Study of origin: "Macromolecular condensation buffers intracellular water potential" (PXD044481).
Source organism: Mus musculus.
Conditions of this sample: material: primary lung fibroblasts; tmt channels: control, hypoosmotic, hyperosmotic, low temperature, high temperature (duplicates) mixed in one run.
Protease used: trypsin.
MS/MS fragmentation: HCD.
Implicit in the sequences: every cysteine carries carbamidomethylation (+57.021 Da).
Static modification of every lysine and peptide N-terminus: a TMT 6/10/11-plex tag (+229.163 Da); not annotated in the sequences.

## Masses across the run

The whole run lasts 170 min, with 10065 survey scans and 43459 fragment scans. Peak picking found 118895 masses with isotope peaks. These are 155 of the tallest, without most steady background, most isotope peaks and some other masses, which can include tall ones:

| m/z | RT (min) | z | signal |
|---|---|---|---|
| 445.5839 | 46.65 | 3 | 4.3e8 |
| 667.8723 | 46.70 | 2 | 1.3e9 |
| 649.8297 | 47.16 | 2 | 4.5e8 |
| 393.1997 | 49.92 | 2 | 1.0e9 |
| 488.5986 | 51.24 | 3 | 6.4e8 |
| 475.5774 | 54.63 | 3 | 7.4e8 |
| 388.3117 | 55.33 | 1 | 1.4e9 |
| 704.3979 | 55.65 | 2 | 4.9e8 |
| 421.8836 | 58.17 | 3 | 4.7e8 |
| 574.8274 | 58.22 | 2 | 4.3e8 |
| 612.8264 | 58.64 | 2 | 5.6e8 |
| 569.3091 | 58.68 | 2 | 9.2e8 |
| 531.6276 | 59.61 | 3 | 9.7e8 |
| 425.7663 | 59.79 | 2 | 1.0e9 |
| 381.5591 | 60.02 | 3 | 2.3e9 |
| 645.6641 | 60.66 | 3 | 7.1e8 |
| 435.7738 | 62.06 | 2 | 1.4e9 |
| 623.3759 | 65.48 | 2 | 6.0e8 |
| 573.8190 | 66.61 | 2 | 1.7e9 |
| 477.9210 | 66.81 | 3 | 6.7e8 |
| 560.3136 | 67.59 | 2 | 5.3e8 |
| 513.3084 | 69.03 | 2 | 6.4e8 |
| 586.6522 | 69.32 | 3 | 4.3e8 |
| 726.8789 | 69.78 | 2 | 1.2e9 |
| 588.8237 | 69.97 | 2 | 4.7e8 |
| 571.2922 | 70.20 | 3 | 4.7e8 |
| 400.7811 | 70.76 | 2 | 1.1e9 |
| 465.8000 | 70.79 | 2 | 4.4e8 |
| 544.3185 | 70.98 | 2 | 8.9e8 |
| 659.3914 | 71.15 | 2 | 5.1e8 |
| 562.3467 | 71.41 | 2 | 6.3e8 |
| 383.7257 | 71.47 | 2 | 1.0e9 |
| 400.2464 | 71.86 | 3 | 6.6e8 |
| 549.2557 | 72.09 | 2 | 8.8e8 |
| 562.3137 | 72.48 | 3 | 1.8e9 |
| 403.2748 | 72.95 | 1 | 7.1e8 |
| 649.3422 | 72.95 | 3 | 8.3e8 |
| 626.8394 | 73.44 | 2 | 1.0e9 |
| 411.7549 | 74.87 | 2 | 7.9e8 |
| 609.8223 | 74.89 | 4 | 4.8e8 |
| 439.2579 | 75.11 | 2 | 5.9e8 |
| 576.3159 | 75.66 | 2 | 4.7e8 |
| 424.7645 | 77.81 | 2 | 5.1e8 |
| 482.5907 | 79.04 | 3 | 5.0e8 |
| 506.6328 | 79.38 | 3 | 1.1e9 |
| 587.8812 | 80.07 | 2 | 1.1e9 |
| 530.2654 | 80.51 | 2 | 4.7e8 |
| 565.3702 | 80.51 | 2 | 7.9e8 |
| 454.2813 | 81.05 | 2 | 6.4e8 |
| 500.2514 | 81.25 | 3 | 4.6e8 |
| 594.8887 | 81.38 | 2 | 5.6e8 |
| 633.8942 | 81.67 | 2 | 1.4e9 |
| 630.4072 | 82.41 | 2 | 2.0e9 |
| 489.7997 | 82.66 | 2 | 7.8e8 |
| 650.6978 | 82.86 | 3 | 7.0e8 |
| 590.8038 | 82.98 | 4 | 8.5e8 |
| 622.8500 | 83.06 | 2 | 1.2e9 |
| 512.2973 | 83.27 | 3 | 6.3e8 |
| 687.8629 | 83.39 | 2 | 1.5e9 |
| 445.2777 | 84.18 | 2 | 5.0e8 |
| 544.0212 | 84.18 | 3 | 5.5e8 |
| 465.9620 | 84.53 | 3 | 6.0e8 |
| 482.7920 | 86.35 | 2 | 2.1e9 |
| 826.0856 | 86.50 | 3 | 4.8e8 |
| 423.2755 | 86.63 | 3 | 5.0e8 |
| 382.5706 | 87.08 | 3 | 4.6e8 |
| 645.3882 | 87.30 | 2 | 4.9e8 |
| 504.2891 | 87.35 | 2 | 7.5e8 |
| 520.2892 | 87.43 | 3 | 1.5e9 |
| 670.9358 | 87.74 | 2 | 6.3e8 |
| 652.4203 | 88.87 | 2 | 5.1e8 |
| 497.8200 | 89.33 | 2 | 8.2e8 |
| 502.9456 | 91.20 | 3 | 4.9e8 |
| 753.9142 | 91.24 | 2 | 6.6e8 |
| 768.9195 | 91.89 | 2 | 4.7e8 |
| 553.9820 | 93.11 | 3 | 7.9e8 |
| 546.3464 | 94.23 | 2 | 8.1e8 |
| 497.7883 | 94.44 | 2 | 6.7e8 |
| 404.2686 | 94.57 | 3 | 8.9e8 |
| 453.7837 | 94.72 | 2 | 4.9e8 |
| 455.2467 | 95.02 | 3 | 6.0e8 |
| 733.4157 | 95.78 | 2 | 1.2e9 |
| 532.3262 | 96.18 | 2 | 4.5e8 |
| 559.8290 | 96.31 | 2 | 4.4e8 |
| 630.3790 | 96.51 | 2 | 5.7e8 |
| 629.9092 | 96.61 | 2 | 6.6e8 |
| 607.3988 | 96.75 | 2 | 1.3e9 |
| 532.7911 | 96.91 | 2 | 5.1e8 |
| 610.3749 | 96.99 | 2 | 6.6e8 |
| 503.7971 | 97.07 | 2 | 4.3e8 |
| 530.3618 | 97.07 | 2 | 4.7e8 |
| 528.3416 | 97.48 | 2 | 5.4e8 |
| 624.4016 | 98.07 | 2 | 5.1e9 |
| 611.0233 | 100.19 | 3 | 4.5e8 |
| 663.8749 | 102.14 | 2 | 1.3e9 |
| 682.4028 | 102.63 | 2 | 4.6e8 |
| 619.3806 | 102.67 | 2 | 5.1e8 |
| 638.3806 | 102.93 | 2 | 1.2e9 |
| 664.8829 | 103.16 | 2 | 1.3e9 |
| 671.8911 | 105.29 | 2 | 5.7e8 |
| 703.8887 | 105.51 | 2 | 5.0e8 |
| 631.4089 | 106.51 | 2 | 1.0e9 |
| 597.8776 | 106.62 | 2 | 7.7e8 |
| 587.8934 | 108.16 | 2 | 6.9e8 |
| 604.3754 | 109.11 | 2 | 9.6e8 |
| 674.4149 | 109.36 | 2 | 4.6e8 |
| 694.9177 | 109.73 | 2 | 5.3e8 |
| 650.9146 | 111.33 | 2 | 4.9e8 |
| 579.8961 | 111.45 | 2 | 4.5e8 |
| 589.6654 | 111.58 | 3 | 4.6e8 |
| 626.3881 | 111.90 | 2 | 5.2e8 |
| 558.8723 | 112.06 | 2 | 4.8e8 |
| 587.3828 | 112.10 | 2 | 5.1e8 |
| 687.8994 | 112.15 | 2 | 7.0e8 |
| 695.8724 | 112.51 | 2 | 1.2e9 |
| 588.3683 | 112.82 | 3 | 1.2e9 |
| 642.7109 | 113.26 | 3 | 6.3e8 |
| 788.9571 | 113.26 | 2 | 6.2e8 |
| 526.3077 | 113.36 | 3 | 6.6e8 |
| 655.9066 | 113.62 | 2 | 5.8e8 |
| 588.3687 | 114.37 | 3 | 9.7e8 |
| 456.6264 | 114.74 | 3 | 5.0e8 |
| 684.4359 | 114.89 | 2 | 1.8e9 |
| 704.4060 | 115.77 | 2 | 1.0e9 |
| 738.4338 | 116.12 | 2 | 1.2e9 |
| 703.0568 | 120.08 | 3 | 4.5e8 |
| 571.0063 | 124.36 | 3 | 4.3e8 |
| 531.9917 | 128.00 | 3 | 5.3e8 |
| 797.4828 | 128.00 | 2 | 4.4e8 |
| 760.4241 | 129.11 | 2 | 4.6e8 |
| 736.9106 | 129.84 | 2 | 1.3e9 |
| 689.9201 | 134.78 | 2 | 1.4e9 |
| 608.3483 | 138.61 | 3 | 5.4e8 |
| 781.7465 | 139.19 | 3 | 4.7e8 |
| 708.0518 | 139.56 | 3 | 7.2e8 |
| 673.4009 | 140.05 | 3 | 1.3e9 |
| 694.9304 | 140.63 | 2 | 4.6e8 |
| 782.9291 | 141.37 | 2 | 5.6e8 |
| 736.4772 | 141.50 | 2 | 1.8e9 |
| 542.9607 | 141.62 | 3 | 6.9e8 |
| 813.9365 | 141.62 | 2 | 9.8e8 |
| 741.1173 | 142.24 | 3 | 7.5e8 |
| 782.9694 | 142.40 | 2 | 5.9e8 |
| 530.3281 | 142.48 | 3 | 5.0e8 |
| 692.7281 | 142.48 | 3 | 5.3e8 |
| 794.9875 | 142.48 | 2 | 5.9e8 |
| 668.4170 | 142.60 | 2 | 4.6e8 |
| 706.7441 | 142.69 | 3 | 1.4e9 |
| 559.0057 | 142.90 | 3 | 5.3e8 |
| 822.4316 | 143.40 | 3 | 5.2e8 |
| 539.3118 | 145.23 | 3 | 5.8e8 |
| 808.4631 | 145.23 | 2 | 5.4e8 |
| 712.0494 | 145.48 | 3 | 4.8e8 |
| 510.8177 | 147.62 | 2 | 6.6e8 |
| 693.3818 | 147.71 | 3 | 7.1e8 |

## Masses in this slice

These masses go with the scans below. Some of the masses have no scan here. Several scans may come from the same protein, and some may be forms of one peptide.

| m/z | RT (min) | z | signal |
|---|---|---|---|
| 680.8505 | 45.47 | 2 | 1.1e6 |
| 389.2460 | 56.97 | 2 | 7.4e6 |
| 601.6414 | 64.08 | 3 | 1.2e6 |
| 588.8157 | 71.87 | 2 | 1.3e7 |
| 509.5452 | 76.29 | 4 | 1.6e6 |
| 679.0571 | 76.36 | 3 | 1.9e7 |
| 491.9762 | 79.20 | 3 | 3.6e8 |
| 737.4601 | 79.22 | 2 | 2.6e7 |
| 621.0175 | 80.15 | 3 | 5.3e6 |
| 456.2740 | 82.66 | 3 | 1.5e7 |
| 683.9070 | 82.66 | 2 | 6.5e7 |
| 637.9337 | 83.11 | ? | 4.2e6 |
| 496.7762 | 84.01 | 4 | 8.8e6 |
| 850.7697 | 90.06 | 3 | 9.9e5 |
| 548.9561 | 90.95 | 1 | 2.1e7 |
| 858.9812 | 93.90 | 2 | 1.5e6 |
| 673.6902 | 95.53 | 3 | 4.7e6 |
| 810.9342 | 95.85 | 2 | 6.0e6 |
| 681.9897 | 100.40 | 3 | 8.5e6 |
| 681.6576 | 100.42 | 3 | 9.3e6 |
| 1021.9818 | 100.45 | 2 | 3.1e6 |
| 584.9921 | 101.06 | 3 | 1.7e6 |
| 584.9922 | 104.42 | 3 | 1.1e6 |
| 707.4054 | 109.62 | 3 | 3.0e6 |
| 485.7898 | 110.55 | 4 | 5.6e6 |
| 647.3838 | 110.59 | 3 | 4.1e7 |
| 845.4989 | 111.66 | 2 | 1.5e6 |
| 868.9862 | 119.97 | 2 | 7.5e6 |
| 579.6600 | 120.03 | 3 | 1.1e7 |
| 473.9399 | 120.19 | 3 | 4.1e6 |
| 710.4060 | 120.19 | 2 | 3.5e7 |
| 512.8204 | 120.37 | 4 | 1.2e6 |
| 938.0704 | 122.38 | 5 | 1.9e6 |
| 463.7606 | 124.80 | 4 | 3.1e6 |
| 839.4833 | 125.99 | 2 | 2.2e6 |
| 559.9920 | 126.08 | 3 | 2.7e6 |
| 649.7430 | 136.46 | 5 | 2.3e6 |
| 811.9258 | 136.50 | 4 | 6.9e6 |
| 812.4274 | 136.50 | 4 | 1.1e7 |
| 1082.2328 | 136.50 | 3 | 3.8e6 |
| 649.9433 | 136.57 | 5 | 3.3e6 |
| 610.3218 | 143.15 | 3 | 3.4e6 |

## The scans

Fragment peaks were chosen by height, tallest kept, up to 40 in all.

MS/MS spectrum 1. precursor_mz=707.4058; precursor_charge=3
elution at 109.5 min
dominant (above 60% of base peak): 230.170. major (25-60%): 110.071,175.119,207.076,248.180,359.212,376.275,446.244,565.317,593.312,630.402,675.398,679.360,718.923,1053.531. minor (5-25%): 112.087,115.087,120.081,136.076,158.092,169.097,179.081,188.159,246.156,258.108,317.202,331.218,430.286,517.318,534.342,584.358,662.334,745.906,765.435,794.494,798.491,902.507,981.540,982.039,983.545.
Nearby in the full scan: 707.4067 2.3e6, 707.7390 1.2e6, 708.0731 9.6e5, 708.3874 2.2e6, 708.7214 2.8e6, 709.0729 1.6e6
Top hit: SLSLPALRPSGAGPPVSER [90%]
From: Pleckstrin homology domain-containing family G member 5 (Plekhg5, Q66T02)
Fragment assignments: 112.087 (immonium R-NH3) | 158.092 (y1-NH3) | 175.119 (y1) | 230.170 (cleaved tag) | 317.202 (b1) | 430.286 (b2) | 517.318 (b3) | 534.342 (b8²⁺) | 630.402 (b4) | 718.923 (b13²⁺) | 745.906 (y15²⁺) | 798.491 (b6) | 902.507 (y18²⁺) | 1053.531 (y11)

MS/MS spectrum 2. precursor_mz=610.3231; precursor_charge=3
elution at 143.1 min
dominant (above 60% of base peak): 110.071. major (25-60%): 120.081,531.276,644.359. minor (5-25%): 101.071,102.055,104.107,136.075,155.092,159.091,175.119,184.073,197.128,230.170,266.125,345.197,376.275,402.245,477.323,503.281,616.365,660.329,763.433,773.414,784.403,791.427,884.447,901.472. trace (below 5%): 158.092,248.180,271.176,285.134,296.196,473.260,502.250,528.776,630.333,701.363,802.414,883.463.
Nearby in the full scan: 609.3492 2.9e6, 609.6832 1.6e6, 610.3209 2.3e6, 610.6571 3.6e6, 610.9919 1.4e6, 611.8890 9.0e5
Top hit: DWLFHQIEENLR [99%]
From: Protein TANC1 (Tanc1, Q0VGY8)
Fragment assignments: 101.071 (immonium Q) | 102.055 (immonium E) | 110.071 (immonium H) | 120.081 (immonium F) | 158.092 (y1-NH3) | 159.091 (immonium W) | 175.119 (y1) | 230.170 (cleaved tag) | 266.125 (int HQ) | 271.176 (y2-NH3) | 285.134 (int FH) | 345.197 (b1) | 402.245 (y3) | 503.281 (a2) | 528.776 (b6²⁺) | 531.276 (b2) | 616.365 (a3) | 644.359 (b3) | 660.329 (y5) | 763.433 (a4) | 773.414 (y6) | 791.427 (b4) | 883.463 (y7-H2O) | 884.447 (y7-NH3) | 901.472 (y7)

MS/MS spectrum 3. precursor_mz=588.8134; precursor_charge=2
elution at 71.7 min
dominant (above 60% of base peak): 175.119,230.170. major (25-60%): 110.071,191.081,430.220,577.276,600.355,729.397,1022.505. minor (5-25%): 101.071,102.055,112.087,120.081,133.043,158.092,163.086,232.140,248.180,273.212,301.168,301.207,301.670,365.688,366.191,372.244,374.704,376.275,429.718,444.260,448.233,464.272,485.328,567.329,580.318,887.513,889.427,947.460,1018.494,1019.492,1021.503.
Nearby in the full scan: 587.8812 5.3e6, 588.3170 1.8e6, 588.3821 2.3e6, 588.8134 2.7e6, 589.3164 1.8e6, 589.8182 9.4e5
Top hit: AALDECLR [99%]
From: Ribosomal RNA processing protein 1 homolog B (Rrp1b, Q91YK2)
Fragment assignments: 102.055 (immonium E) | 112.087 (immonium R-NH3) | 133.043 (immonium C(cam)) | 158.092 (y1-NH3) | 175.119 (y1) | 230.170 (cleaved tag) | 273.212 (a1) | 301.207 (b1) | 372.244 (b2) | 430.220 (y3-H2O) | 448.233 (y3) | 485.328 (b3) | 577.276 (y4) | 600.355 (b4) | 729.397 (b5) | 889.427 (b6)

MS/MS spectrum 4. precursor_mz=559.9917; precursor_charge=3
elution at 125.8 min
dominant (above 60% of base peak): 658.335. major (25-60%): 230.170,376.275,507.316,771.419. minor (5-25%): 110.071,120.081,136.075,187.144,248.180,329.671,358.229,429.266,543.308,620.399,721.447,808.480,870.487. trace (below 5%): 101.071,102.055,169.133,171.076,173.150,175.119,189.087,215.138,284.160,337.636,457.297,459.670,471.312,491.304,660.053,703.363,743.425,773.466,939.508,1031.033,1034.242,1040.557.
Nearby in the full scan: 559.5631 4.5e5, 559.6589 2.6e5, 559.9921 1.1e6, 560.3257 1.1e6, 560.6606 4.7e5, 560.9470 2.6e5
Top hit: QANDLVSTLMK [99%]
From: Unconventional myosin-Ie (Myo1e, E9Q634)
Fragment assignments: 101.071 (immonium Q) | 171.076 (int ST-H2O) | 187.144 (int TL-CO) | 189.087 (int ST) | 215.138 (int TL) | 230.170 (cleaved tag) | 358.229 (b1) | 376.275 (y1) | 429.266 (b2) | 507.316 (y2) | 543.308 (b3) | 620.399 (y3) | 658.335 (b4) | 721.447 (y4) | 743.425 (a5) | 771.419 (b5) | 808.480 (y5) | 870.487 (b6) | 939.508 (b7-H2O) | 1040.557 (b8-H2O)

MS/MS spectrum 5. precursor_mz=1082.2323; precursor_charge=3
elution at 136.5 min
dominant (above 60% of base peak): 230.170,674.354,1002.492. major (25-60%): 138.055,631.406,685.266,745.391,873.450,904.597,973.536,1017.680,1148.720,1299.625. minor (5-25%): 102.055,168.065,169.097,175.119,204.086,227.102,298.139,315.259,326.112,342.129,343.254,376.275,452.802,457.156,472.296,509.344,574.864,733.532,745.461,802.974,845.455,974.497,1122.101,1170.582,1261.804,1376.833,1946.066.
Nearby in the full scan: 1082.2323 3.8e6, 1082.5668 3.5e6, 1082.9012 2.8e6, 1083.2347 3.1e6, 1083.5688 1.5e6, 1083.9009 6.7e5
Top hit: IESDAQEPAEPEDDLDIMLGNKK [99%]
From: Eukaryotic translation initiation factor 2 subunit 2 (Eif2s2, Q99L45)
Fragment assignments: 102.055 (immonium E) | 169.097 (int PA) | 227.102 (int EP) | 230.170 (cleaved tag) | 298.139 (int EPA) | 315.259 (a1) | 342.129 (int PED) | 343.254 (b1) | 376.275 (y1) | 452.802 (y4²⁺) | 457.156 (int PEDD) | 472.296 (b2) | 509.344 (y5²⁺) | 574.864 (y6²⁺) | 631.406 (y7²⁺) | 674.354 (b4) | 685.266 (int PEDDLD) | 733.532 (y2) | 745.391 (b5) | 745.461 (y9²⁺) | 802.974 (y10²⁺) | 845.455 (a6) | 873.450 (b6) | 904.597 (y4) | 973.536 (y13²⁺) | 974.497 (a7) | 1002.492 (b7) | 1017.680 (y5) | 1122.101 (y16²⁺) | 1148.720 (y6) | 1170.582 (b9) | 1261.804 (y7) | 1299.625 (b10) | 1376.833 (y8) | 1946.066 (y13)

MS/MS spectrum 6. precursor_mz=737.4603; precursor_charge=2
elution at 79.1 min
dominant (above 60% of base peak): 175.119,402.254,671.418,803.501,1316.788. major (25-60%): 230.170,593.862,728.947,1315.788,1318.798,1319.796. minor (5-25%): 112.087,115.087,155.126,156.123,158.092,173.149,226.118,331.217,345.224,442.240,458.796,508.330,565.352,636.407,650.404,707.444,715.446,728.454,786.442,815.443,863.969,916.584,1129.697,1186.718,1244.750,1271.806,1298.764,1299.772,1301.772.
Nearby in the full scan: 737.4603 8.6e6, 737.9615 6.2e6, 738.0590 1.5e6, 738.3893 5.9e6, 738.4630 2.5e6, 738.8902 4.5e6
Top hit: TKDIVNGLR [99%]
From: Isoform 2 of F-actin-capping protein subunit beta (Capzb, P47757-2) (or a close relative)
Fragment assignments: 112.087 (immonium R-NH3) | 158.092 (y1-NH3) | 175.119 (y1) | 230.170 (cleaved tag) | 331.217 (b1) | 345.224 (y3) | 442.240 (y4-NH3) | 458.796 (b4²⁺) | 508.330 (b5²⁺) | 565.352 (b6²⁺) | 593.862 (b7²⁺) | 650.404 (b8²⁺) | 671.418 (y6) | 728.454 (parent-H2O²⁺) | 728.947 (parent-NH3²⁺) | 786.442 (y7) | 803.501 (b3) | 916.584 (b4) | 1129.697 (b6) | 1186.718 (b7)

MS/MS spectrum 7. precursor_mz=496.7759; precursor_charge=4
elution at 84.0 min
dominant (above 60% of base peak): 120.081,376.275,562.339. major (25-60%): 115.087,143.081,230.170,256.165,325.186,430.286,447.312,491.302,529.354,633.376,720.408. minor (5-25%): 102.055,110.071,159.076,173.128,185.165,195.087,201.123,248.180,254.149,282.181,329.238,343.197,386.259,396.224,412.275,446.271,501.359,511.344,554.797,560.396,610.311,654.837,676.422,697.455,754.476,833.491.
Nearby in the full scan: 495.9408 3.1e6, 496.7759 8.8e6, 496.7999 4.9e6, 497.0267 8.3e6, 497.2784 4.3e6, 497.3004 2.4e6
Top hit: VTVFAEGCHGHLAK [99%]
From: Electron transfer flavoprotein-ubiquinone oxidoreductase, mitochondrial (Etfdh, Q921G7)
Fragment assignments: 102.055 (immonium E) | 110.071 (immonium H) | 120.081 (immonium F) | 173.128 (int TV-CO) | 195.087 (int HG) | 201.123 (int TV) | 230.170 (cleaved tag) | 329.238 (b1) | 376.275 (y1) | 412.275 (b2-H2O) | 430.286 (b2) | 446.271 (y6²⁺) | 447.312 (y2) | 501.359 (a3) | 511.344 (b3-H2O) | 529.354 (b3) | 554.797 (y8²⁺) | 560.396 (y3) | 610.311 (y9-H2O²⁺) | 654.837 (y10²⁺) | 676.422 (b4) | 697.455 (y4) | 754.476 (y5)

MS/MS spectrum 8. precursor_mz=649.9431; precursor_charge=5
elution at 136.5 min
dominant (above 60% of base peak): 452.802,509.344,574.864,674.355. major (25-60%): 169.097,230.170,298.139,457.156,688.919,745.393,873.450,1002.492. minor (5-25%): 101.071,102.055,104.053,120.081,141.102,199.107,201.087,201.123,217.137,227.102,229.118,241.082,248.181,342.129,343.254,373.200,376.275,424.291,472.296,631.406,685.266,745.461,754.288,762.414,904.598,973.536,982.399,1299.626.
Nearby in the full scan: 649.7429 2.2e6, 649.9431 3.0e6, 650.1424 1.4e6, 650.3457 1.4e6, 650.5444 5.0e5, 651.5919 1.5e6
Top hit: IESDAQEPAEPEDDLDIMLGNKK isolated at M+1 [99%]
From: Eukaryotic translation initiation factor 2 subunit 2 (Eif2s2, Q99L45)
Fragment assignments: 101.071 (immonium Q) | 102.055 (immonium E) | 104.053 (immonium M) | 141.102 (int PA-CO) | 169.097 (int PA) | 199.107 (int EP-CO) | 201.087 (int AE) | 201.123 (int DL-CO) | 227.102 (int EP) | 229.118 (int DL) | 230.170 (cleaved tag) | 298.139 (int EPA) | 342.129 (int PED) | 343.254 (b1) | 376.275 (y1) | 424.291 (y3²⁺) | 452.802 (y4²⁺) | 457.156 (int PEDD) | 472.296 (b2) | 509.344 (y5²⁺) | 574.864 (y6²⁺) | 631.406 (y7²⁺) | 674.355 (b4) | 685.266 (int PEDDLD) | 688.919 (y8²⁺) | 745.393 (b5) | 745.461 (y9²⁺) | 873.450 (b6) | 904.598 (y4) | 973.536 (y13²⁺) | 1002.492 (b7) | 1299.626 (b10)

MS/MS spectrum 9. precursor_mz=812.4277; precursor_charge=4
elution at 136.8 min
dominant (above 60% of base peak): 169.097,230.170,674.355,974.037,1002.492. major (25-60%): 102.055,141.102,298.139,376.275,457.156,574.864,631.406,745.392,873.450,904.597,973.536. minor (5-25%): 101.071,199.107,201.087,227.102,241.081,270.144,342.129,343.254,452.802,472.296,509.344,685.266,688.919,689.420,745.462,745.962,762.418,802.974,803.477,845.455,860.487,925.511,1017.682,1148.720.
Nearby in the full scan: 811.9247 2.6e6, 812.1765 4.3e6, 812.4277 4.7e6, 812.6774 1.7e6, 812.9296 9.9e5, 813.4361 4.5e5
Top hit: IESDAQEPAEPEDDLDIMLGNKK isolated at M+2 [99%]
From: Eukaryotic translation initiation factor 2 subunit 2 (Eif2s2, Q99L45)
Fragment assignments: 101.071 (immonium Q) | 102.055 (immonium E) | 141.102 (int PA-CO) | 169.097 (int PA) | 199.107 (int EP-CO) | 201.087 (int AE) | 227.102 (int EP) | 230.170 (cleaved tag) | 298.139 (int EPA) | 342.129 (int PED) | 343.254 (b1) | 376.275 (y1) | 452.802 (y4²⁺) | 457.156 (int PEDD) | 472.296 (b2) | 509.344 (y5²⁺) | 574.864 (y6²⁺) | 631.406 (y7²⁺) | 674.355 (b4) | 685.266 (int PEDDLD) | 688.919 (y8²⁺) | 689.420 (y8²⁺ M+1) | 745.392 (b5) | 745.462 (y9²⁺) | 745.962 (y9²⁺ M+1) | 802.974 (y10²⁺) | 803.477 (y10²⁺ M+1) | 845.455 (a6) | 860.487 (y11²⁺) | 873.450 (b6) | 904.597 (y4) | 973.536 (y13²⁺) | 974.037 (y13²⁺ M+1) | 1002.492 (b7) | 1017.682 (y5) | 1148.720 (y6)

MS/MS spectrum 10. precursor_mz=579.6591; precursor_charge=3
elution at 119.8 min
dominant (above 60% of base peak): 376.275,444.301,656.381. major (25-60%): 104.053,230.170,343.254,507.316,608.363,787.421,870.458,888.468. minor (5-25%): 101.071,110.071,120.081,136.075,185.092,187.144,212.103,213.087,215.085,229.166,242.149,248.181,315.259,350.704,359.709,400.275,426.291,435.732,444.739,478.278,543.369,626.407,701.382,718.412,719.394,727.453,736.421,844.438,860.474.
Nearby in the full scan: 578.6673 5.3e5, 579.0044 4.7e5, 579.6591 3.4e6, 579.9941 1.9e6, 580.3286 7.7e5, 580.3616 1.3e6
Top hit: ITPDMTLQTMK [99%]
From: E3 SUMO-protein ligase RanBP2 (Ranbp2, Q9ERU9)
Fragment assignments: 101.071 (immonium Q) | 104.053 (immonium M) | 185.092 (int PD-CO) | 213.087 (int PD) | 230.170 (cleaved tag) | 242.149 (int LQ) | 315.259 (a1) | 343.254 (b1) | 359.709 (y4-H2O²⁺) | 376.275 (y1) | 426.291 (b2-H2O) | 444.301 (b2) | 507.316 (y2) | 608.363 (y3) | 656.381 (b4) | 718.412 (y4-H2O) | 719.394 (y4-NH3) | 736.421 (y4) | 787.421 (b5) | 860.474 (a6) | 870.458 (b6-H2O) | 888.468 (b6)

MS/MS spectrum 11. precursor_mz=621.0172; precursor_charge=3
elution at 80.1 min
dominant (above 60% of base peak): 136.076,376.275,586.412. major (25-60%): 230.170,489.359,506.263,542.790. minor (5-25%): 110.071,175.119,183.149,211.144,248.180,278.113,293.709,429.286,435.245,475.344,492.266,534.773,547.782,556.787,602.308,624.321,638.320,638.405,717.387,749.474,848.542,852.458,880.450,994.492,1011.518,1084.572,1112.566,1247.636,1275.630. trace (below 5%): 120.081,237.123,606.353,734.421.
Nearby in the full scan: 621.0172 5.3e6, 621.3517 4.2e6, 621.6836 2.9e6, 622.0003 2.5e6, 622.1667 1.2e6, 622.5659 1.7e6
Top hit: YRGQYNTYPIK [99%]
From: Protein transport protein Sec61 subunit alpha isoform 1 (Sec61a1, P61620)
Fragment assignments: 136.076 (immonium Y) | 183.149 (int PI-CO) | 211.144 (int PI) | 230.170 (cleaved tag) | 278.113 (int YN) | 293.709 (y3²⁺) | 376.275 (y1) | 489.359 (y2) | 506.263 (b6²⁺) | 547.782 (b7-H2O²⁺) | 556.787 (b7²⁺) | 586.412 (y3) | 606.353 (b3) | 638.320 (b8²⁺) | 717.387 (b4-NH3) | 749.474 (y4) | 880.450 (b5-NH3) | 994.492 (b6-NH3) | 1011.518 (b6) | 1084.572 (a7) | 1112.566 (b7) | 1247.636 (a8) | 1275.630 (b8)

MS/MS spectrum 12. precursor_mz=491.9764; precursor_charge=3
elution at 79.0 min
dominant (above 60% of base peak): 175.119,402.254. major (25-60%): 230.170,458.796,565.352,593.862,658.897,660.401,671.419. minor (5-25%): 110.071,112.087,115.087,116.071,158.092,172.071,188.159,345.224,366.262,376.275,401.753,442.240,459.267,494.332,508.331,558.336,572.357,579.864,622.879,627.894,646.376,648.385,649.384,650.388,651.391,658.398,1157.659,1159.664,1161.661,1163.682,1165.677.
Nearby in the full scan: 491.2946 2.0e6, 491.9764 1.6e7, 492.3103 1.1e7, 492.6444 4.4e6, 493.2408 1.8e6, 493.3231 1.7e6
Same neutral mass as scan 6, at another charge and at about the same time. Recurring here: that scan's b4²⁺, b5²⁺, b6²⁺, b7²⁺, y1, y3 and y6.
Top hit: TKDIVNGLR [99%]
From: Isoform 2 of F-actin-capping protein subunit beta (Capzb, P47757-2) (or a close relative)
Fragment assignments: 112.087 (immonium R-NH3) | 158.092 (y1-NH3) | 172.071 (int NG) | 175.119 (y1) | 230.170 (cleaved tag) | 345.224 (y3) | 402.254 (b3²⁺) | 442.240 (y4-NH3) | 458.796 (b4²⁺) | 459.267 (y4) | 508.331 (b5²⁺) | 558.336 (y5) | 565.352 (b6²⁺) | 572.357 (y8²⁺) | 593.862 (b7²⁺) | 671.419 (y6)

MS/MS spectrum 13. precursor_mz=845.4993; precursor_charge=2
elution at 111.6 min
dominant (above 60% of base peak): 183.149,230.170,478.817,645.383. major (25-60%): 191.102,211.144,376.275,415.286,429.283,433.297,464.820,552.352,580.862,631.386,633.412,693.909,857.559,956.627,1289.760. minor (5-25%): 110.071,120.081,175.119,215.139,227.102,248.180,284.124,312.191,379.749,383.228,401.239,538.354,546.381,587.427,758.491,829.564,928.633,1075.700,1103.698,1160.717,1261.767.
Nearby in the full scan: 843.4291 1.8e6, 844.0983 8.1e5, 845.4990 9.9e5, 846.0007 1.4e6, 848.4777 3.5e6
Top hit: KGNVVFGEPITA [99%]
From: Dihydropyrimidinase-like 3 (Dpysl3, E9PWE8)
Fragment assignments: 120.081 (immonium F) | 183.149 (int PI-CO) | 191.102 (y2) | 211.144 (int PI) | 215.139 (int IT) | 227.102 (int EP) | 230.170 (cleaved tag) | 284.124 (int GEP) | 312.191 (int PIT) | 383.228 (y4-H2O) | 401.239 (y4) | 552.352 (b6²⁺) | 580.862 (b7²⁺) | 587.427 (b1) | 645.383 (b8²⁺) | 693.909 (b9²⁺) | 758.491 (b3) | 829.564 (a4) | 857.559 (b4) | 928.633 (a5) | 956.627 (b5) | 1075.700 (a6) | 1103.698 (b6) | 1160.717 (b7) | 1261.767 (a8) | 1289.760 (b8)

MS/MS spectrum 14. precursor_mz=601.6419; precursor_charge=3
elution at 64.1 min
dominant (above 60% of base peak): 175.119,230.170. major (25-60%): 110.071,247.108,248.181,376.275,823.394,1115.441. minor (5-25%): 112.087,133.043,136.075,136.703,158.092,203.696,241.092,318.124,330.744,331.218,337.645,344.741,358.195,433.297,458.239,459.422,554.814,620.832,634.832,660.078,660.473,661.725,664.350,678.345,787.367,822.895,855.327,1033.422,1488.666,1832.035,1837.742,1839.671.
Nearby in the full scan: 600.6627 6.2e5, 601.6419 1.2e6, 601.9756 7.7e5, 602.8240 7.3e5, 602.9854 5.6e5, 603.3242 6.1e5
Top hit: TKPYCCSLCR [99%]
From: Activity-dependent neuroprotector homeobox protein 2 (Adnp2, Q8CHC8)
Fragment assignments: 112.087 (immonium R-NH3) | 133.043 (immonium C(cam)) | 136.075 (immonium Y) | 158.092 (y1-NH3) | 175.119 (y1) | 230.170 (cleaved tag) | 318.124 (y2-NH3) | 331.218 (b1) | 344.741 (b2²⁺) | 554.814 (b5²⁺) | 634.832 (b6²⁺) | 678.345 (b7²⁺) | 855.327 (y6) | 1115.441 (y8)

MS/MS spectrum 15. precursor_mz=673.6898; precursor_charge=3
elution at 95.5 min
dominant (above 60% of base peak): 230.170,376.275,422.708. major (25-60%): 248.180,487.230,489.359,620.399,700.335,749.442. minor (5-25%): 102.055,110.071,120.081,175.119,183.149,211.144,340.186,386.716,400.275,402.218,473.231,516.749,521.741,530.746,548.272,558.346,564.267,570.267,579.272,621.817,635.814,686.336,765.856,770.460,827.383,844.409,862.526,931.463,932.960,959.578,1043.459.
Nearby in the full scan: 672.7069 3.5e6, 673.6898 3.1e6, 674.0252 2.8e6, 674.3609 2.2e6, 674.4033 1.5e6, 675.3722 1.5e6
Top hit: GDRGNDESPIEMIK [99%]
From: WD repeat-containing protein 11 (Wdr11, Q8K1X1)
Fragment assignments: 102.055 (immonium E) | 183.149 (int PI-CO) | 211.144 (int PI) | 230.170 (cleaved tag) | 340.186 (int PIE) | 376.275 (y1) | 402.218 (b2) | 422.708 (b6²⁺) | 487.230 (b7²⁺) | 489.359 (y2) | 521.741 (b8-H2O²⁺) | 530.746 (b8²⁺) | 570.267 (b9-H2O²⁺) | 579.272 (b9²⁺) | 620.399 (y3) | 635.814 (b10²⁺) | 700.335 (b11²⁺) | 749.442 (y4) | 765.856 (b12²⁺) | 827.383 (b6-NH3) | 844.409 (b6) | 862.526 (y5) | 959.578 (y6) | 1043.459 (b8-NH3)

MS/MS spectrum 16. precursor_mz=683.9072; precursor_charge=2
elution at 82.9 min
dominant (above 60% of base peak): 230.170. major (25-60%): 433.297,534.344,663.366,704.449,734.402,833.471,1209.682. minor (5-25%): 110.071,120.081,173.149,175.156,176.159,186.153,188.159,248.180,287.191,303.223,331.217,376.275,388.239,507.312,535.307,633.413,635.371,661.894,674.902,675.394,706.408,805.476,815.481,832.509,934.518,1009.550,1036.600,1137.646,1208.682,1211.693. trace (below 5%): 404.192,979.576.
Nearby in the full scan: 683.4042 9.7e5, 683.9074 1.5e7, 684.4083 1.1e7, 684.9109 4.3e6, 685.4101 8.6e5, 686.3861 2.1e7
Top hit: TGFQAVTGK [99%]
From: Eukaryotic translation initiation factor 2 subunit 2 (Eif2s2, Q99L45)
Fragment assignments: 120.081 (immonium F) | 230.170 (cleaved tag) | 303.223 (a1) | 331.217 (b1) | 376.275 (y1) | 388.239 (b2) | 404.192 (int GFQA) | 433.297 (y2) | 507.312 (a3) | 534.344 (y3) | 535.307 (b3) | 633.413 (y4) | 635.371 (a4) | 663.366 (b4) | 674.902 (parent-H2O²⁺) | 675.394 (parent-NH3²⁺) | 704.449 (y5) | 706.408 (a5) | 734.402 (b5) | 805.476 (a6) | 815.481 (y6-NH3) | 832.509 (y6) | 833.471 (b6) | 934.518 (b7) | 979.576 (y7) | 1036.600 (y8)

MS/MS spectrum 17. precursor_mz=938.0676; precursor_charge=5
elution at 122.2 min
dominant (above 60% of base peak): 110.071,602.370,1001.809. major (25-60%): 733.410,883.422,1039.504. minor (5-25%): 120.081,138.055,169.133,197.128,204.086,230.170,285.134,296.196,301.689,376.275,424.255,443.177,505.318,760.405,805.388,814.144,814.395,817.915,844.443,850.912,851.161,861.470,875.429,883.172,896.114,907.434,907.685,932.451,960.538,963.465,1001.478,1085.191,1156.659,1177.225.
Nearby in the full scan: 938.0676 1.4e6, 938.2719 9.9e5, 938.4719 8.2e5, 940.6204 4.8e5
Top hit: ANTSSDLEKDDDAYKTEDSDDIHFEPVVQMPEK isolated at M+1 [99%]
From: E3 SUMO-protein ligase RanBP2 (Ranbp2, Q9ERU9)
Fragment assignments: 110.071 (immonium H) | 120.081 (immonium F) | 169.133 (int PV-CO) | 197.128 (int PV) | 230.170 (cleaved tag) | 285.134 (int HF) | 296.196 (int PVV) | 301.689 (y3²⁺) | 376.275 (y1) | 424.255 (int PVVQ) | 505.318 (y2) | 602.370 (y3) | 733.410 (y4) | 760.405 (b10²⁺) | 805.388 (b6) | 817.915 (b11²⁺) | 844.443 (y5-NH3) | 861.470 (y5) | 875.429 (b12²⁺) | 896.114 (b18³⁺) | 960.538 (y6) | 963.465 (b20³⁺) | 1001.809 (b21³⁺) | 1039.504 (b22³⁺) | 1085.191 (b23³⁺) | 1156.659 (y8) | 1177.225 (b25³⁺)

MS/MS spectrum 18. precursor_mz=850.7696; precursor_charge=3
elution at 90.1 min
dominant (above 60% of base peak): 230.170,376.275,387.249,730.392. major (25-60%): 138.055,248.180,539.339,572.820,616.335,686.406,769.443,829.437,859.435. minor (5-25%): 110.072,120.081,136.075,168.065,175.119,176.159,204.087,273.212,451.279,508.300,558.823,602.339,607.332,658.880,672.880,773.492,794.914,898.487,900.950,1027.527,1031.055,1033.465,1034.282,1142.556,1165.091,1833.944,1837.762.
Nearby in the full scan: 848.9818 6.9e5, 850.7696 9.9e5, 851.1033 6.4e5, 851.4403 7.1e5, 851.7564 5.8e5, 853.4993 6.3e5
Top hit: AKDQNESLDEEM[Oxidation]FYK [99%]
From: Fermitin family homolog 2 (Fermt2, Q8CIB5)
Fragment assignments: 120.081 (immonium F) | 136.075 (immonium Y) | 230.170 (cleaved tag) | 273.212 (a1) | 376.275 (y1) | 387.249 (b3²⁺) | 451.279 (b4²⁺) | 508.300 (b5²⁺) | 539.339 (y2) | 572.820 (b6²⁺) | 607.332 (b7-H2O²⁺) | 616.335 (b7²⁺) | 672.880 (b8²⁺) | 686.406 (y3) | 730.392 (b9²⁺) | 769.443 (y4-CH4SO) | 773.492 (b3) | 794.914 (b10²⁺) | 829.437 (parent-CH4SO³⁺) | 859.435 (b11²⁺) | 898.487 (y5-CH4SO) | 1027.527 (y6-CH4SO) | 1142.556 (y7-CH4SO)

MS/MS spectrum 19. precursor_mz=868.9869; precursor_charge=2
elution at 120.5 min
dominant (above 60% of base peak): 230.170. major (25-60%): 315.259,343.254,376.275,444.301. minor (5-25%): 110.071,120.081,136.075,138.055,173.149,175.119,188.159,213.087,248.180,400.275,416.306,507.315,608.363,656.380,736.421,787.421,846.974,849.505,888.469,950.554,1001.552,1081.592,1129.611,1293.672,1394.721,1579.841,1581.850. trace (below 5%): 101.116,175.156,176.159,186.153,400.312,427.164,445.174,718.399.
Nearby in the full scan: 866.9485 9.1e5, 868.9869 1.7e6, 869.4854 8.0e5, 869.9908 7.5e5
The same neutral mass as scan 10, at another charge. Shared peaks include that scan's b2, b4, b5, b6, y1, y2, y3 and y4.
Top hit: ITPDMTLQTMK [99%]
From: E3 SUMO-protein ligase RanBP2 (Ranbp2, Q9ERU9)
Fragment assignments: 213.087 (int PD) | 230.170 (cleaved tag) | 315.259 (a1) | 343.254 (b1) | 376.275 (y1) | 416.306 (a2) | 444.301 (b2) | 445.174 (int TPDM) | 507.315 (y2) | 608.363 (y3) | 656.380 (b4) | 736.421 (y4) | 787.421 (b5) | 849.505 (y5) | 888.469 (b6) | 950.554 (y6) | 1001.552 (b7) | 1081.592 (y7) | 1129.611 (b8) | 1293.672 (y9) | 1394.721 (y10)

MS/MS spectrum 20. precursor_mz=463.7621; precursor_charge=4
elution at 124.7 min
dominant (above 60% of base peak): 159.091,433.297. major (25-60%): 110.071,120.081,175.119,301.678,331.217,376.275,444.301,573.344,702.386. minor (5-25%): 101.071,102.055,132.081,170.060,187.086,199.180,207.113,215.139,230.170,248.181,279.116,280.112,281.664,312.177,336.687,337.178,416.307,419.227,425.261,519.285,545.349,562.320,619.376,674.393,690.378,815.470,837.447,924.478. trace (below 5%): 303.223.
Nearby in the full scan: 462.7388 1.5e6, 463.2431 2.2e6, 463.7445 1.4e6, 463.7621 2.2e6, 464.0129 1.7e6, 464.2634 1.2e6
Top hit: TIEEIISFQHLHR [99%]
From: Volume-regulated anion channel subunit LRRC8A (Lrrc8a, Q80WG5)
Fragment assignments: 101.071 (immonium Q) | 102.055 (immonium E) | 110.071 (immonium H) | 120.081 (immonium F) | 175.119 (y1) | 230.170 (cleaved tag) | 281.664 (y4²⁺) | 303.223 (a1) | 312.177 (y2) | 331.217 (b1) | 337.178 (y5-NH3²⁺) | 416.307 (a2) | 419.227 (y6²⁺) | 425.261 (y3) | 444.301 (b2) | 519.285 (y8²⁺) | 545.349 (a3) | 562.320 (y4) | 573.344 (b3) | 674.393 (a4) | 690.378 (y5) | 702.386 (b4) | 815.470 (b5) | 837.447 (y6) | 924.478 (y7)

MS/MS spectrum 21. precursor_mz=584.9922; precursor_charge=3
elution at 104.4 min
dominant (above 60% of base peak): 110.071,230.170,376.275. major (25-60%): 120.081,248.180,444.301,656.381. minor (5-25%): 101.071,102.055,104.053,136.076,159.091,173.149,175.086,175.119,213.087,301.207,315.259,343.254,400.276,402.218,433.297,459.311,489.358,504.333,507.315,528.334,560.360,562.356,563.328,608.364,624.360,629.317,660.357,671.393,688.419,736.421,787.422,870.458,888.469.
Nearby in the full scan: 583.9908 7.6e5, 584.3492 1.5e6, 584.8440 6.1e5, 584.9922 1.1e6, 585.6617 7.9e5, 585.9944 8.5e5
Relative to scan 19, this peptide measures about 16.00 Da heavier. Recurring here: scan 19's b1, b2, b4, b5, b6 and y1. Moved by the same mass: that scan's y3 to 624.360.
Top hit: ITPDMTLQTM[Oxidation]K [90%]; or ITPDM[Oxidation]TLQTMK [5%]
The doubt is over which residue is modified.
From: E3 SUMO-protein ligase RanBP2 (Ranbp2, Q9ERU9)
Fragment assignments (first sequence): 101.071 (immonium Q) | 104.053 (immonium M) | 230.170 (cleaved tag) | 315.259 (a1) | 343.254 (b1) | 376.275 (y1) | 444.301 (b2) | 459.311 (y2-CH4SO) | 560.360 (y3-CH4SO) | 624.360 (y3) | 656.381 (b4) | 688.419 (y4-CH4SO) | 787.422 (b5) | 870.458 (b6-H2O) | 888.469 (b6)

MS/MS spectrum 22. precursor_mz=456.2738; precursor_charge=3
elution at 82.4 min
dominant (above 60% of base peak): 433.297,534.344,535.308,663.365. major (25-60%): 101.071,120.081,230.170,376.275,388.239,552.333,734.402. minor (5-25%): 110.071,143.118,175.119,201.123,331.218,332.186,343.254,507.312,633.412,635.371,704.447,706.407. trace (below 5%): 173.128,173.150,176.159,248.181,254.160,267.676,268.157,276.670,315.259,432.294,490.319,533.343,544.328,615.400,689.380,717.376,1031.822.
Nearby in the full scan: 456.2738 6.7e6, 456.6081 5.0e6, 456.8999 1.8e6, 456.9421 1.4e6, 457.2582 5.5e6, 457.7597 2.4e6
The same neutral mass as scan 16, at another charge. The peaks in common include that scan's b3, b4, b5, y1, y2, y3, y4 and y5.
Top hit: TGFQAVTGK [99%]
From: Eukaryotic translation initiation factor 2 subunit 2 (Eif2s2, Q99L45)
Fragment assignments: 101.071 (immonium Q) | 120.081 (immonium F) | 173.128 (int VT-CO) | 201.123 (int VT) | 230.170 (cleaved tag) | 267.676 (y3²⁺) | 331.218 (b1) | 376.275 (y1) | 388.239 (b2) | 433.297 (y2) | 507.312 (a3) | 534.344 (y3) | 535.308 (b3) | 615.400 (y4-H2O) | 633.412 (y4) | 635.371 (a4) | 663.365 (b4) | 704.447 (y5) | 706.407 (a5) | 717.376 (b5-NH3) | 734.402 (b5)

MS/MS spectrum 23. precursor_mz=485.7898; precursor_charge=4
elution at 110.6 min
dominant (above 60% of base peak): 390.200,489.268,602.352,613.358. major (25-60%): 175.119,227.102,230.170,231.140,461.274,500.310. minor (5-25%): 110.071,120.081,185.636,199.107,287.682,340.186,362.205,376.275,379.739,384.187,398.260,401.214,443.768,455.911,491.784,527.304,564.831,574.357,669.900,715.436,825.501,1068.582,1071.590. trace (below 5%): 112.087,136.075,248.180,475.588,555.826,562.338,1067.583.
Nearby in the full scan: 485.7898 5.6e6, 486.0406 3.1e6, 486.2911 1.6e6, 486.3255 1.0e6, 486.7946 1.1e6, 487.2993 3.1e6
Top hit: CVILPEIQKPER [99%]
From: Protein transport protein Sec61 subunit alpha isoform 1 (Sec61a1, P61620)
Fragment assignments: 112.087 (immonium R-NH3) | 175.119 (y1) | 199.107 (int PE-CO) | 227.102 (int PE) | 230.170 (cleaved tag) | 340.186 (int LPE) | 362.205 (a1) | 379.739 (y4²⁺) | 384.187 (y3-NH3) | 390.200 (b1) | 401.214 (y3) | 443.768 (y5²⁺) | 461.274 (a2) | 489.268 (b2) | 500.310 (y6²⁺) | 555.826 (y7-H2O²⁺) | 564.831 (y7²⁺) | 574.357 (a3) | 602.352 (b3) | 613.358 (y8²⁺) | 669.900 (y9²⁺) | 715.436 (b4) | 825.501 (int PEIQK)

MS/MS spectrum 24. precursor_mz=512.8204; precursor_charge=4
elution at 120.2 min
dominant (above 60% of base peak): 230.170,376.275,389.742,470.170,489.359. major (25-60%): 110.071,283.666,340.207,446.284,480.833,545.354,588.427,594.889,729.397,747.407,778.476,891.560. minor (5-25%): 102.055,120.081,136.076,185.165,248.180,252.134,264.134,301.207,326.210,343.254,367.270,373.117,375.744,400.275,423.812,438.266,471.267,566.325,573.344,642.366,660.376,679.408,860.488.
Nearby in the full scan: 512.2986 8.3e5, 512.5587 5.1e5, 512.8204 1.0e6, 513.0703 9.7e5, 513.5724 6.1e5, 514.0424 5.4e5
Top hit: ITESSIVENLKK [99%]
From: Unconventional myosin-Ie (Myo1e, E9Q634)
Fragment assignments: 102.055 (immonium E) | 230.170 (cleaved tag) | 343.254 (b1) | 367.270 (y2²⁺) | 376.275 (y1) | 423.812 (y3²⁺) | 480.833 (y4²⁺) | 545.354 (y5²⁺) | 573.344 (b3) | 594.889 (y6²⁺) | 642.366 (b4-H2O) | 660.376 (b4) | 729.397 (b5-H2O) | 747.407 (b5) | 860.488 (b6)

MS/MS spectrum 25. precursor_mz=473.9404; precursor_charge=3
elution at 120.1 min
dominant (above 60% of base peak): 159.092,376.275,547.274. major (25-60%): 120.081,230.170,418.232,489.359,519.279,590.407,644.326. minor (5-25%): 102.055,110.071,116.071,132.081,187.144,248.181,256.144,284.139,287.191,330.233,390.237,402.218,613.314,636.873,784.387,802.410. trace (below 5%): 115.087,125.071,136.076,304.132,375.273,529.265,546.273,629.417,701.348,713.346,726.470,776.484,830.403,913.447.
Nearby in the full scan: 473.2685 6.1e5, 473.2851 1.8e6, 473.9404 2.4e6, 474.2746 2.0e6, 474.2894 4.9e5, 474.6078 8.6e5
Top hit: GMEPWTLK [99%]
From: Electron transfer flavoprotein-ubiquinone oxidoreductase, mitochondrial (Etfdh, Q921G7)
Fragment assignments: 102.055 (immonium E) | 159.092 (immonium W) | 230.170 (cleaved tag) | 256.144 (int PW-CO) | 284.139 (int PW) | 287.191 (b1) | 376.275 (y1) | 390.237 (a2) | 418.232 (b2) | 489.359 (y2) | 519.279 (a3) | 529.265 (b3-H2O) | 547.274 (b3) | 590.407 (y3) | 644.326 (b4) | 776.484 (y4) | 802.410 (a5) | 830.403 (b5) | 913.447 (b6-H2O)

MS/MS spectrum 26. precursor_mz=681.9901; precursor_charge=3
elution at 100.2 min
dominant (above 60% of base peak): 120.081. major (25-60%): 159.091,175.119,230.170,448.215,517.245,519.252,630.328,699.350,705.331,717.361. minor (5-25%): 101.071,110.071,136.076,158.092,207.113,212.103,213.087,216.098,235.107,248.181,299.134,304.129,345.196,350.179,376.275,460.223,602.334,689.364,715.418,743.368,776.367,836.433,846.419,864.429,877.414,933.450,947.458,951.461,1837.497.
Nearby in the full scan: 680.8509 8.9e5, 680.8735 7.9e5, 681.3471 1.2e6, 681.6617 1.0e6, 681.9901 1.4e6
Top hit: DDGISFSSQTAWAGSER isolated at M+1 [98%]
From: Eukaryotic translation initiation factor 2 subunit 2 (Eif2s2, Q99L45)
Fragment assignments: 101.071 (immonium Q) | 120.081 (immonium F) | 158.092 (y1-NH3) | 159.091 (immonium W) | 175.119 (y1) | 207.113 (int SF-CO) | 216.098 (y4-NH3²⁺) | 230.170 (cleaved tag) | 235.107 (int SF) | 345.196 (b1) | 448.215 (y4) | 460.223 (b2) | 517.245 (b3) | 519.252 (y5) | 602.334 (a4) | 630.328 (b4) | 689.364 (a5) | 699.350 (b5-H2O) | 705.331 (y6) | 717.361 (b5) | 776.367 (y7) | 836.433 (a6) | 846.419 (b6-H2O) | 864.429 (b6) | 877.414 (y8) | 933.450 (b7-H2O) | 951.461 (b7)

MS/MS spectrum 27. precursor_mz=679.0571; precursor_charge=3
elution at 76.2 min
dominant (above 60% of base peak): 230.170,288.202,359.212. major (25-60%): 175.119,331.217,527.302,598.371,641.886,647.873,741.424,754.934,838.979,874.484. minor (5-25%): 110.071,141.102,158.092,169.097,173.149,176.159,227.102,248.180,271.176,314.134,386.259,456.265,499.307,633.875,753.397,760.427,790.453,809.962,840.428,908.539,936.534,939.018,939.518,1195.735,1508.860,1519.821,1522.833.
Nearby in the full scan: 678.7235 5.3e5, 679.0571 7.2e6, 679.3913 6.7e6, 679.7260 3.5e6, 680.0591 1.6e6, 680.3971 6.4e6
Top hit: EPAPESPKPAGVEIR [99%]
From: Dihydropyrimidinase-like 3 (Dpysl3, E9PWE8)
Fragment assignments: 141.102 (int PA-CO) | 158.092 (y1-NH3) | 169.097 (int PA) | 175.119 (y1) | 227.102 (int PE) | 230.170 (cleaved tag) | 271.176 (y2-NH3) | 288.202 (y2) | 314.134 (int PES) | 331.217 (a1) | 359.212 (b1) | 456.265 (b2) | 499.307 (a3) | 527.302 (b3) | 598.371 (y9²⁺) | 641.886 (y10²⁺) | 647.873 (b8²⁺) | 741.424 (y7) | 753.397 (b5) | 754.934 (y12²⁺) | 760.427 (b11²⁺) | 790.453 (y13²⁺) | 809.962 (b12²⁺) | 838.979 (y14²⁺) | 840.428 (b6) | 874.484 (b13²⁺) | 1195.735 (y9) | 1508.860 (y12)

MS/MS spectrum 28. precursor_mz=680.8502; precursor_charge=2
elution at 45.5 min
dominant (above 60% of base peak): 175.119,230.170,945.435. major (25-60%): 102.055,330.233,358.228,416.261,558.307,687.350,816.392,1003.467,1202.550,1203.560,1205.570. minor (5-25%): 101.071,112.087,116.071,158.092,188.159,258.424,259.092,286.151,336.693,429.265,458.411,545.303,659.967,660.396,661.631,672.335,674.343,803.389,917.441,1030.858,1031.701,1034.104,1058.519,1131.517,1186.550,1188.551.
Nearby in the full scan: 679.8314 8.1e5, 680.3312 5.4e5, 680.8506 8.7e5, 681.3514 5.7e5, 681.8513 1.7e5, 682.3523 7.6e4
Top hit: QAEEEELQR [99%]
From: Rabenosyn-5 (Rbsn, Q80Y56)
Fragment assignments: 101.071 (immonium Q) | 102.055 (immonium E) | 112.087 (immonium R-NH3) | 158.092 (y1-NH3) | 175.119 (y1) | 230.170 (cleaved tag) | 259.092 (int EE) | 286.151 (y2-NH3) | 330.233 (a1) | 358.228 (b1) | 416.261 (y3) | 429.265 (b2) | 545.303 (y4) | 558.307 (b3) | 672.335 (parent-NH3²⁺) | 674.343 (y5) | 687.350 (b4) | 803.389 (y6) | 816.392 (b5) | 917.441 (a6) | 945.435 (b6) | 1003.467 (y8) | 1058.519 (b7)

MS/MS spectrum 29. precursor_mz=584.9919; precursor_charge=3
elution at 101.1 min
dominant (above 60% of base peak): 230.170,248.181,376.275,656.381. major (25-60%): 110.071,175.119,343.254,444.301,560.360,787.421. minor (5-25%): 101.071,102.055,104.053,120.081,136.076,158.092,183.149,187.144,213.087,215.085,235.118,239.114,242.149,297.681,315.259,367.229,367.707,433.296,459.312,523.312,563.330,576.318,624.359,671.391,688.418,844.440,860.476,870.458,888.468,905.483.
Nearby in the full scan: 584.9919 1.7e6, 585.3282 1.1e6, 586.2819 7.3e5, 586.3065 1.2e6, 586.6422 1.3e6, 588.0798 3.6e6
Same precursor as scan 21, but 3 min earlier. Recurring here: that scan's b1, b2, b4, b5, b6, y1 and y3.
Top hit: ITPDMTLQTM[Oxidation]K [99%]
From: E3 SUMO-protein ligase RanBP2 (Ranbp2, Q9ERU9)
Fragment assignments: 101.071 (immonium Q) | 104.053 (immonium M) | 230.170 (cleaved tag) | 315.259 (a1) | 343.254 (b1) | 367.707 (y4-H2O²⁺) | 376.275 (y1) | 444.301 (b2) | 459.312 (y2-CH4SO) | 523.312 (y2) | 560.360 (y3-CH4SO) | 624.359 (y3) | 656.381 (b4) | 688.418 (y4-CH4SO) | 787.421 (b5) | 860.476 (a6) | 870.458 (b6-H2O) | 888.468 (b6)

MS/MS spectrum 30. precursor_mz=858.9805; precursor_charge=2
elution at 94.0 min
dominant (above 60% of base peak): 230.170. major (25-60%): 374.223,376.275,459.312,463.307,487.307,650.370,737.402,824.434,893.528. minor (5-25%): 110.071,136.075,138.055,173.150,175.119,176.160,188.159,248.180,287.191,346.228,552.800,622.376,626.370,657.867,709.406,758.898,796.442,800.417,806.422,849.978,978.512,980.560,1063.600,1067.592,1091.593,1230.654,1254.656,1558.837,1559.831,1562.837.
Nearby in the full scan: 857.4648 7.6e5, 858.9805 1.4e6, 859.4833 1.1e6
Top hit: GSIYSSPGLYSK [99%]
From: Fermitin family homolog 2 (Fermt2, Q8CIB5)
Fragment assignments: 136.075 (immonium Y) | 230.170 (cleaved tag) | 287.191 (b1) | 346.228 (a2) | 374.223 (b2) | 376.275 (y1) | 459.312 (a3) | 463.307 (y2) | 487.307 (b3) | 622.376 (a4) | 626.370 (y3) | 650.370 (b4) | 709.406 (a5) | 737.402 (b5) | 796.442 (a6) | 806.422 (b6-H2O) | 824.434 (b6) | 849.978 (parent-H2O²⁺) | 893.528 (y6) | 978.512 (b8) | 980.560 (y7) | 1063.600 (a9) | 1067.592 (y8) | 1091.593 (b9) | 1230.654 (y9) | 1254.656 (b10)

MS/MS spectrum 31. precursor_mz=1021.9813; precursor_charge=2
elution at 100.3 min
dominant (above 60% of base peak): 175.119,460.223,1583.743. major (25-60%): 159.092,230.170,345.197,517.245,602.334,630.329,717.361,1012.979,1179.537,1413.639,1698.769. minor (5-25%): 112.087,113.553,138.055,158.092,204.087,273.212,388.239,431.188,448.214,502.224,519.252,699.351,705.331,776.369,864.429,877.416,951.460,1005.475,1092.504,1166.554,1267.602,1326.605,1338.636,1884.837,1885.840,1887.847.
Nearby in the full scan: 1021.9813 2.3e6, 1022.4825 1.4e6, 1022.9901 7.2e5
Top hit: DDGISFSSQTAWAGSER [99%]
From: Eukaryotic translation initiation factor 2 subunit 2 (Eif2s2, Q99L45)
Fragment assignments: 112.087 (immonium R-NH3) | 158.092 (y1-NH3) | 159.092 (immonium W) | 175.119 (y1) | 230.170 (cleaved tag) | 345.197 (b1) | 431.188 (y4-NH3) | 448.214 (y4) | 460.223 (b2) | 502.224 (y5-NH3) | 517.245 (b3) | 519.252 (y5) | 602.334 (a4) | 630.329 (b4) | 699.351 (b5-H2O) | 705.331 (y6) | 717.361 (b5) | 776.369 (y7) | 864.429 (b6) | 877.416 (y8) | 951.460 (b7) | 1005.475 (y9) | 1012.979 (parent-H2O²⁺) | 1092.504 (y10) | 1166.554 (b9) | 1179.537 (y11) | 1267.602 (b10) | 1326.605 (y12) | 1338.636 (b11) | 1413.639 (y13) | 1583.743 (y15) | 1698.769 (y16)

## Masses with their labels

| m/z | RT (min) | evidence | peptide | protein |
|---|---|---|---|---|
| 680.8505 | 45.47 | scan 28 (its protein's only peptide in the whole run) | QAEEEELQR | Rbsn (rests on one peptide) |
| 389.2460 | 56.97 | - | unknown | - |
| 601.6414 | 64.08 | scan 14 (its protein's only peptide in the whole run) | TKPYCCSLCR | Adnp2 (rests on one peptide) |
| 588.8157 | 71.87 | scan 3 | AALDECLR | Rrp1b |
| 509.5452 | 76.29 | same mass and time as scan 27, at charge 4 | EPAPESPKPAGVEIR | Dpysl3 |
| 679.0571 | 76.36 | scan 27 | EPAPESPKPAGVEIR | Dpysl3 |
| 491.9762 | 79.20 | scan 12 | TKDIVNGLR | Capzb (or a close relative) |
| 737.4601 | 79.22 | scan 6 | TKDIVNGLR | Capzb (or a close relative) |
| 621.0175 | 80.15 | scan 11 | YRGQYNTYPIK | Sec61a1 |
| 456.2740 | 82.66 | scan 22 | TGFQAVTGK | Eif2s2 |
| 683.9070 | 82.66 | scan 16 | TGFQAVTGK | Eif2s2 |
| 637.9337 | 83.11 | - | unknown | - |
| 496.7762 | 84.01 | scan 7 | VTVFAEGCHGHLAK | Etfdh |
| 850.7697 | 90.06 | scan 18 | AKDQNESLDEEM[Oxidation]FYK | Fermt2 |
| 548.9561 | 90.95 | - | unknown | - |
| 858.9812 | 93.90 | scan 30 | GSIYSSPGLYSK | Fermt2 |
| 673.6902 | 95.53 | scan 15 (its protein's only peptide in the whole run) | GDRGNDESPIEMIK | Wdr11 (rests on one peptide) |
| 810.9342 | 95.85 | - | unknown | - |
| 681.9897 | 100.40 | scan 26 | DDGISFSSQTAWAGSER isolated at M+1 | Eif2s2 |
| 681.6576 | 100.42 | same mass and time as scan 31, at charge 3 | DDGISFSSQTAWAGSER | Eif2s2 |
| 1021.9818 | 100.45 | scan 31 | DDGISFSSQTAWAGSER | Eif2s2 |
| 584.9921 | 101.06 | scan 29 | ITPDMTLQTM[Oxidation]K | Ranbp2 |
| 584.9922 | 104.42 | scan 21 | ITPDMTLQTM[Oxidation]K (site uncertain) | Ranbp2 |
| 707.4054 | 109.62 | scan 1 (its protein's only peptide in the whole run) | SLSLPALRPSGAGPPVSER | Plekhg5 (rests on one peptide) |
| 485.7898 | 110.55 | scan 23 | CVILPEIQKPER | Sec61a1 |
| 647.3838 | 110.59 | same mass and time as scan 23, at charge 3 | CVILPEIQKPER | Sec61a1 |
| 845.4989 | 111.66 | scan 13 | KGNVVFGEPITA | Dpysl3 |
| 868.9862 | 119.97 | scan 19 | ITPDMTLQTMK | Ranbp2 |
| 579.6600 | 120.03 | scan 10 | ITPDMTLQTMK | Ranbp2 |
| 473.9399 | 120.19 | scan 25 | GMEPWTLK | Etfdh |
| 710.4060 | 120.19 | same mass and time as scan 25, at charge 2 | GMEPWTLK | Etfdh |
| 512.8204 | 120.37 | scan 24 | ITESSIVENLKK | Myo1e |
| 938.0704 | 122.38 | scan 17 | ANTSSDLEKDDDAYKTEDSDDIHFEPVVQMPEK isolated at M+1 | Ranbp2 |
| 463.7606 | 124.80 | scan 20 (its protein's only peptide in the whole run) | TIEEIISFQHLHR | Lrrc8a (rests on one peptide) |
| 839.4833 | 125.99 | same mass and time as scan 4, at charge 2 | QANDLVSTLMK | Myo1e |
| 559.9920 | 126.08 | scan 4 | QANDLVSTLMK | Myo1e |
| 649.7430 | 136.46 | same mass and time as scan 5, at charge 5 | IESDAQEPAEPEDDLDIMLGNKK | Eif2s2 |
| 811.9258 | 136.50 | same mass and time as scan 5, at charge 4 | IESDAQEPAEPEDDLDIMLGNKK | Eif2s2 |
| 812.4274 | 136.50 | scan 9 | IESDAQEPAEPEDDLDIMLGNKK isolated at M+2 | Eif2s2 |
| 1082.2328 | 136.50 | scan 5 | IESDAQEPAEPEDDLDIMLGNKK | Eif2s2 |
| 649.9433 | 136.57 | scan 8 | IESDAQEPAEPEDDLDIMLGNKK isolated at M+1 | Eif2s2 |
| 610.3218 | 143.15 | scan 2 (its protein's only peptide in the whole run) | DWLFHQIEENLR | Tanc1 (rests on one peptide) |

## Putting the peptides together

- Scans 4 and 24: 2 peptides of Unconventional myosin-Ie (Myo1e, E9Q634). These scans cover residues 30-41 and 568-578 of its 1107 residues.
- Scans 5, 8, 9, 16, 22, 26 and 31: 3 peptides of Eukaryotic translation initiation factor 2 subunit 2 (Eif2s2, Q99L45). These scans cover residues 103-125, 154-170 and 314-322 of its 331 residues.
- Scans 7 and 25: 2 peptides of Electron transfer flavoprotein-ubiquinone oxidoreductase, mitochondrial (Etfdh, Q921G7). These scans cover residues 240-253 and 479-486 of its 616 residues.
- Scans 10, 17, 19, 21 and 29: 2 peptides of E3 SUMO-protein ligase RanBP2 (Ranbp2, Q9ERU9). These scans cover residues 1827-1859 and 2223-2233 of its 3053 residues.
- Scans 11 and 23: 2 peptides of Protein transport protein Sec61 subunit alpha isoform 1 (Sec61a1, P61620). These scans cover residues 13-24 and 272-282 of its 476 residues.
- Scans 13 and 27: 2 peptides of Dihydropyrimidinase-like 3 (Dpysl3, E9PWE8). These scans cover residues 96-110 and 383-394 of its 683 residues.
- Scans 18 and 30: 2 peptides of Fermitin family homolog 2 (Fermt2, Q8CIB5). These scans cover residues 176-187 and 660-674 of its 680 residues.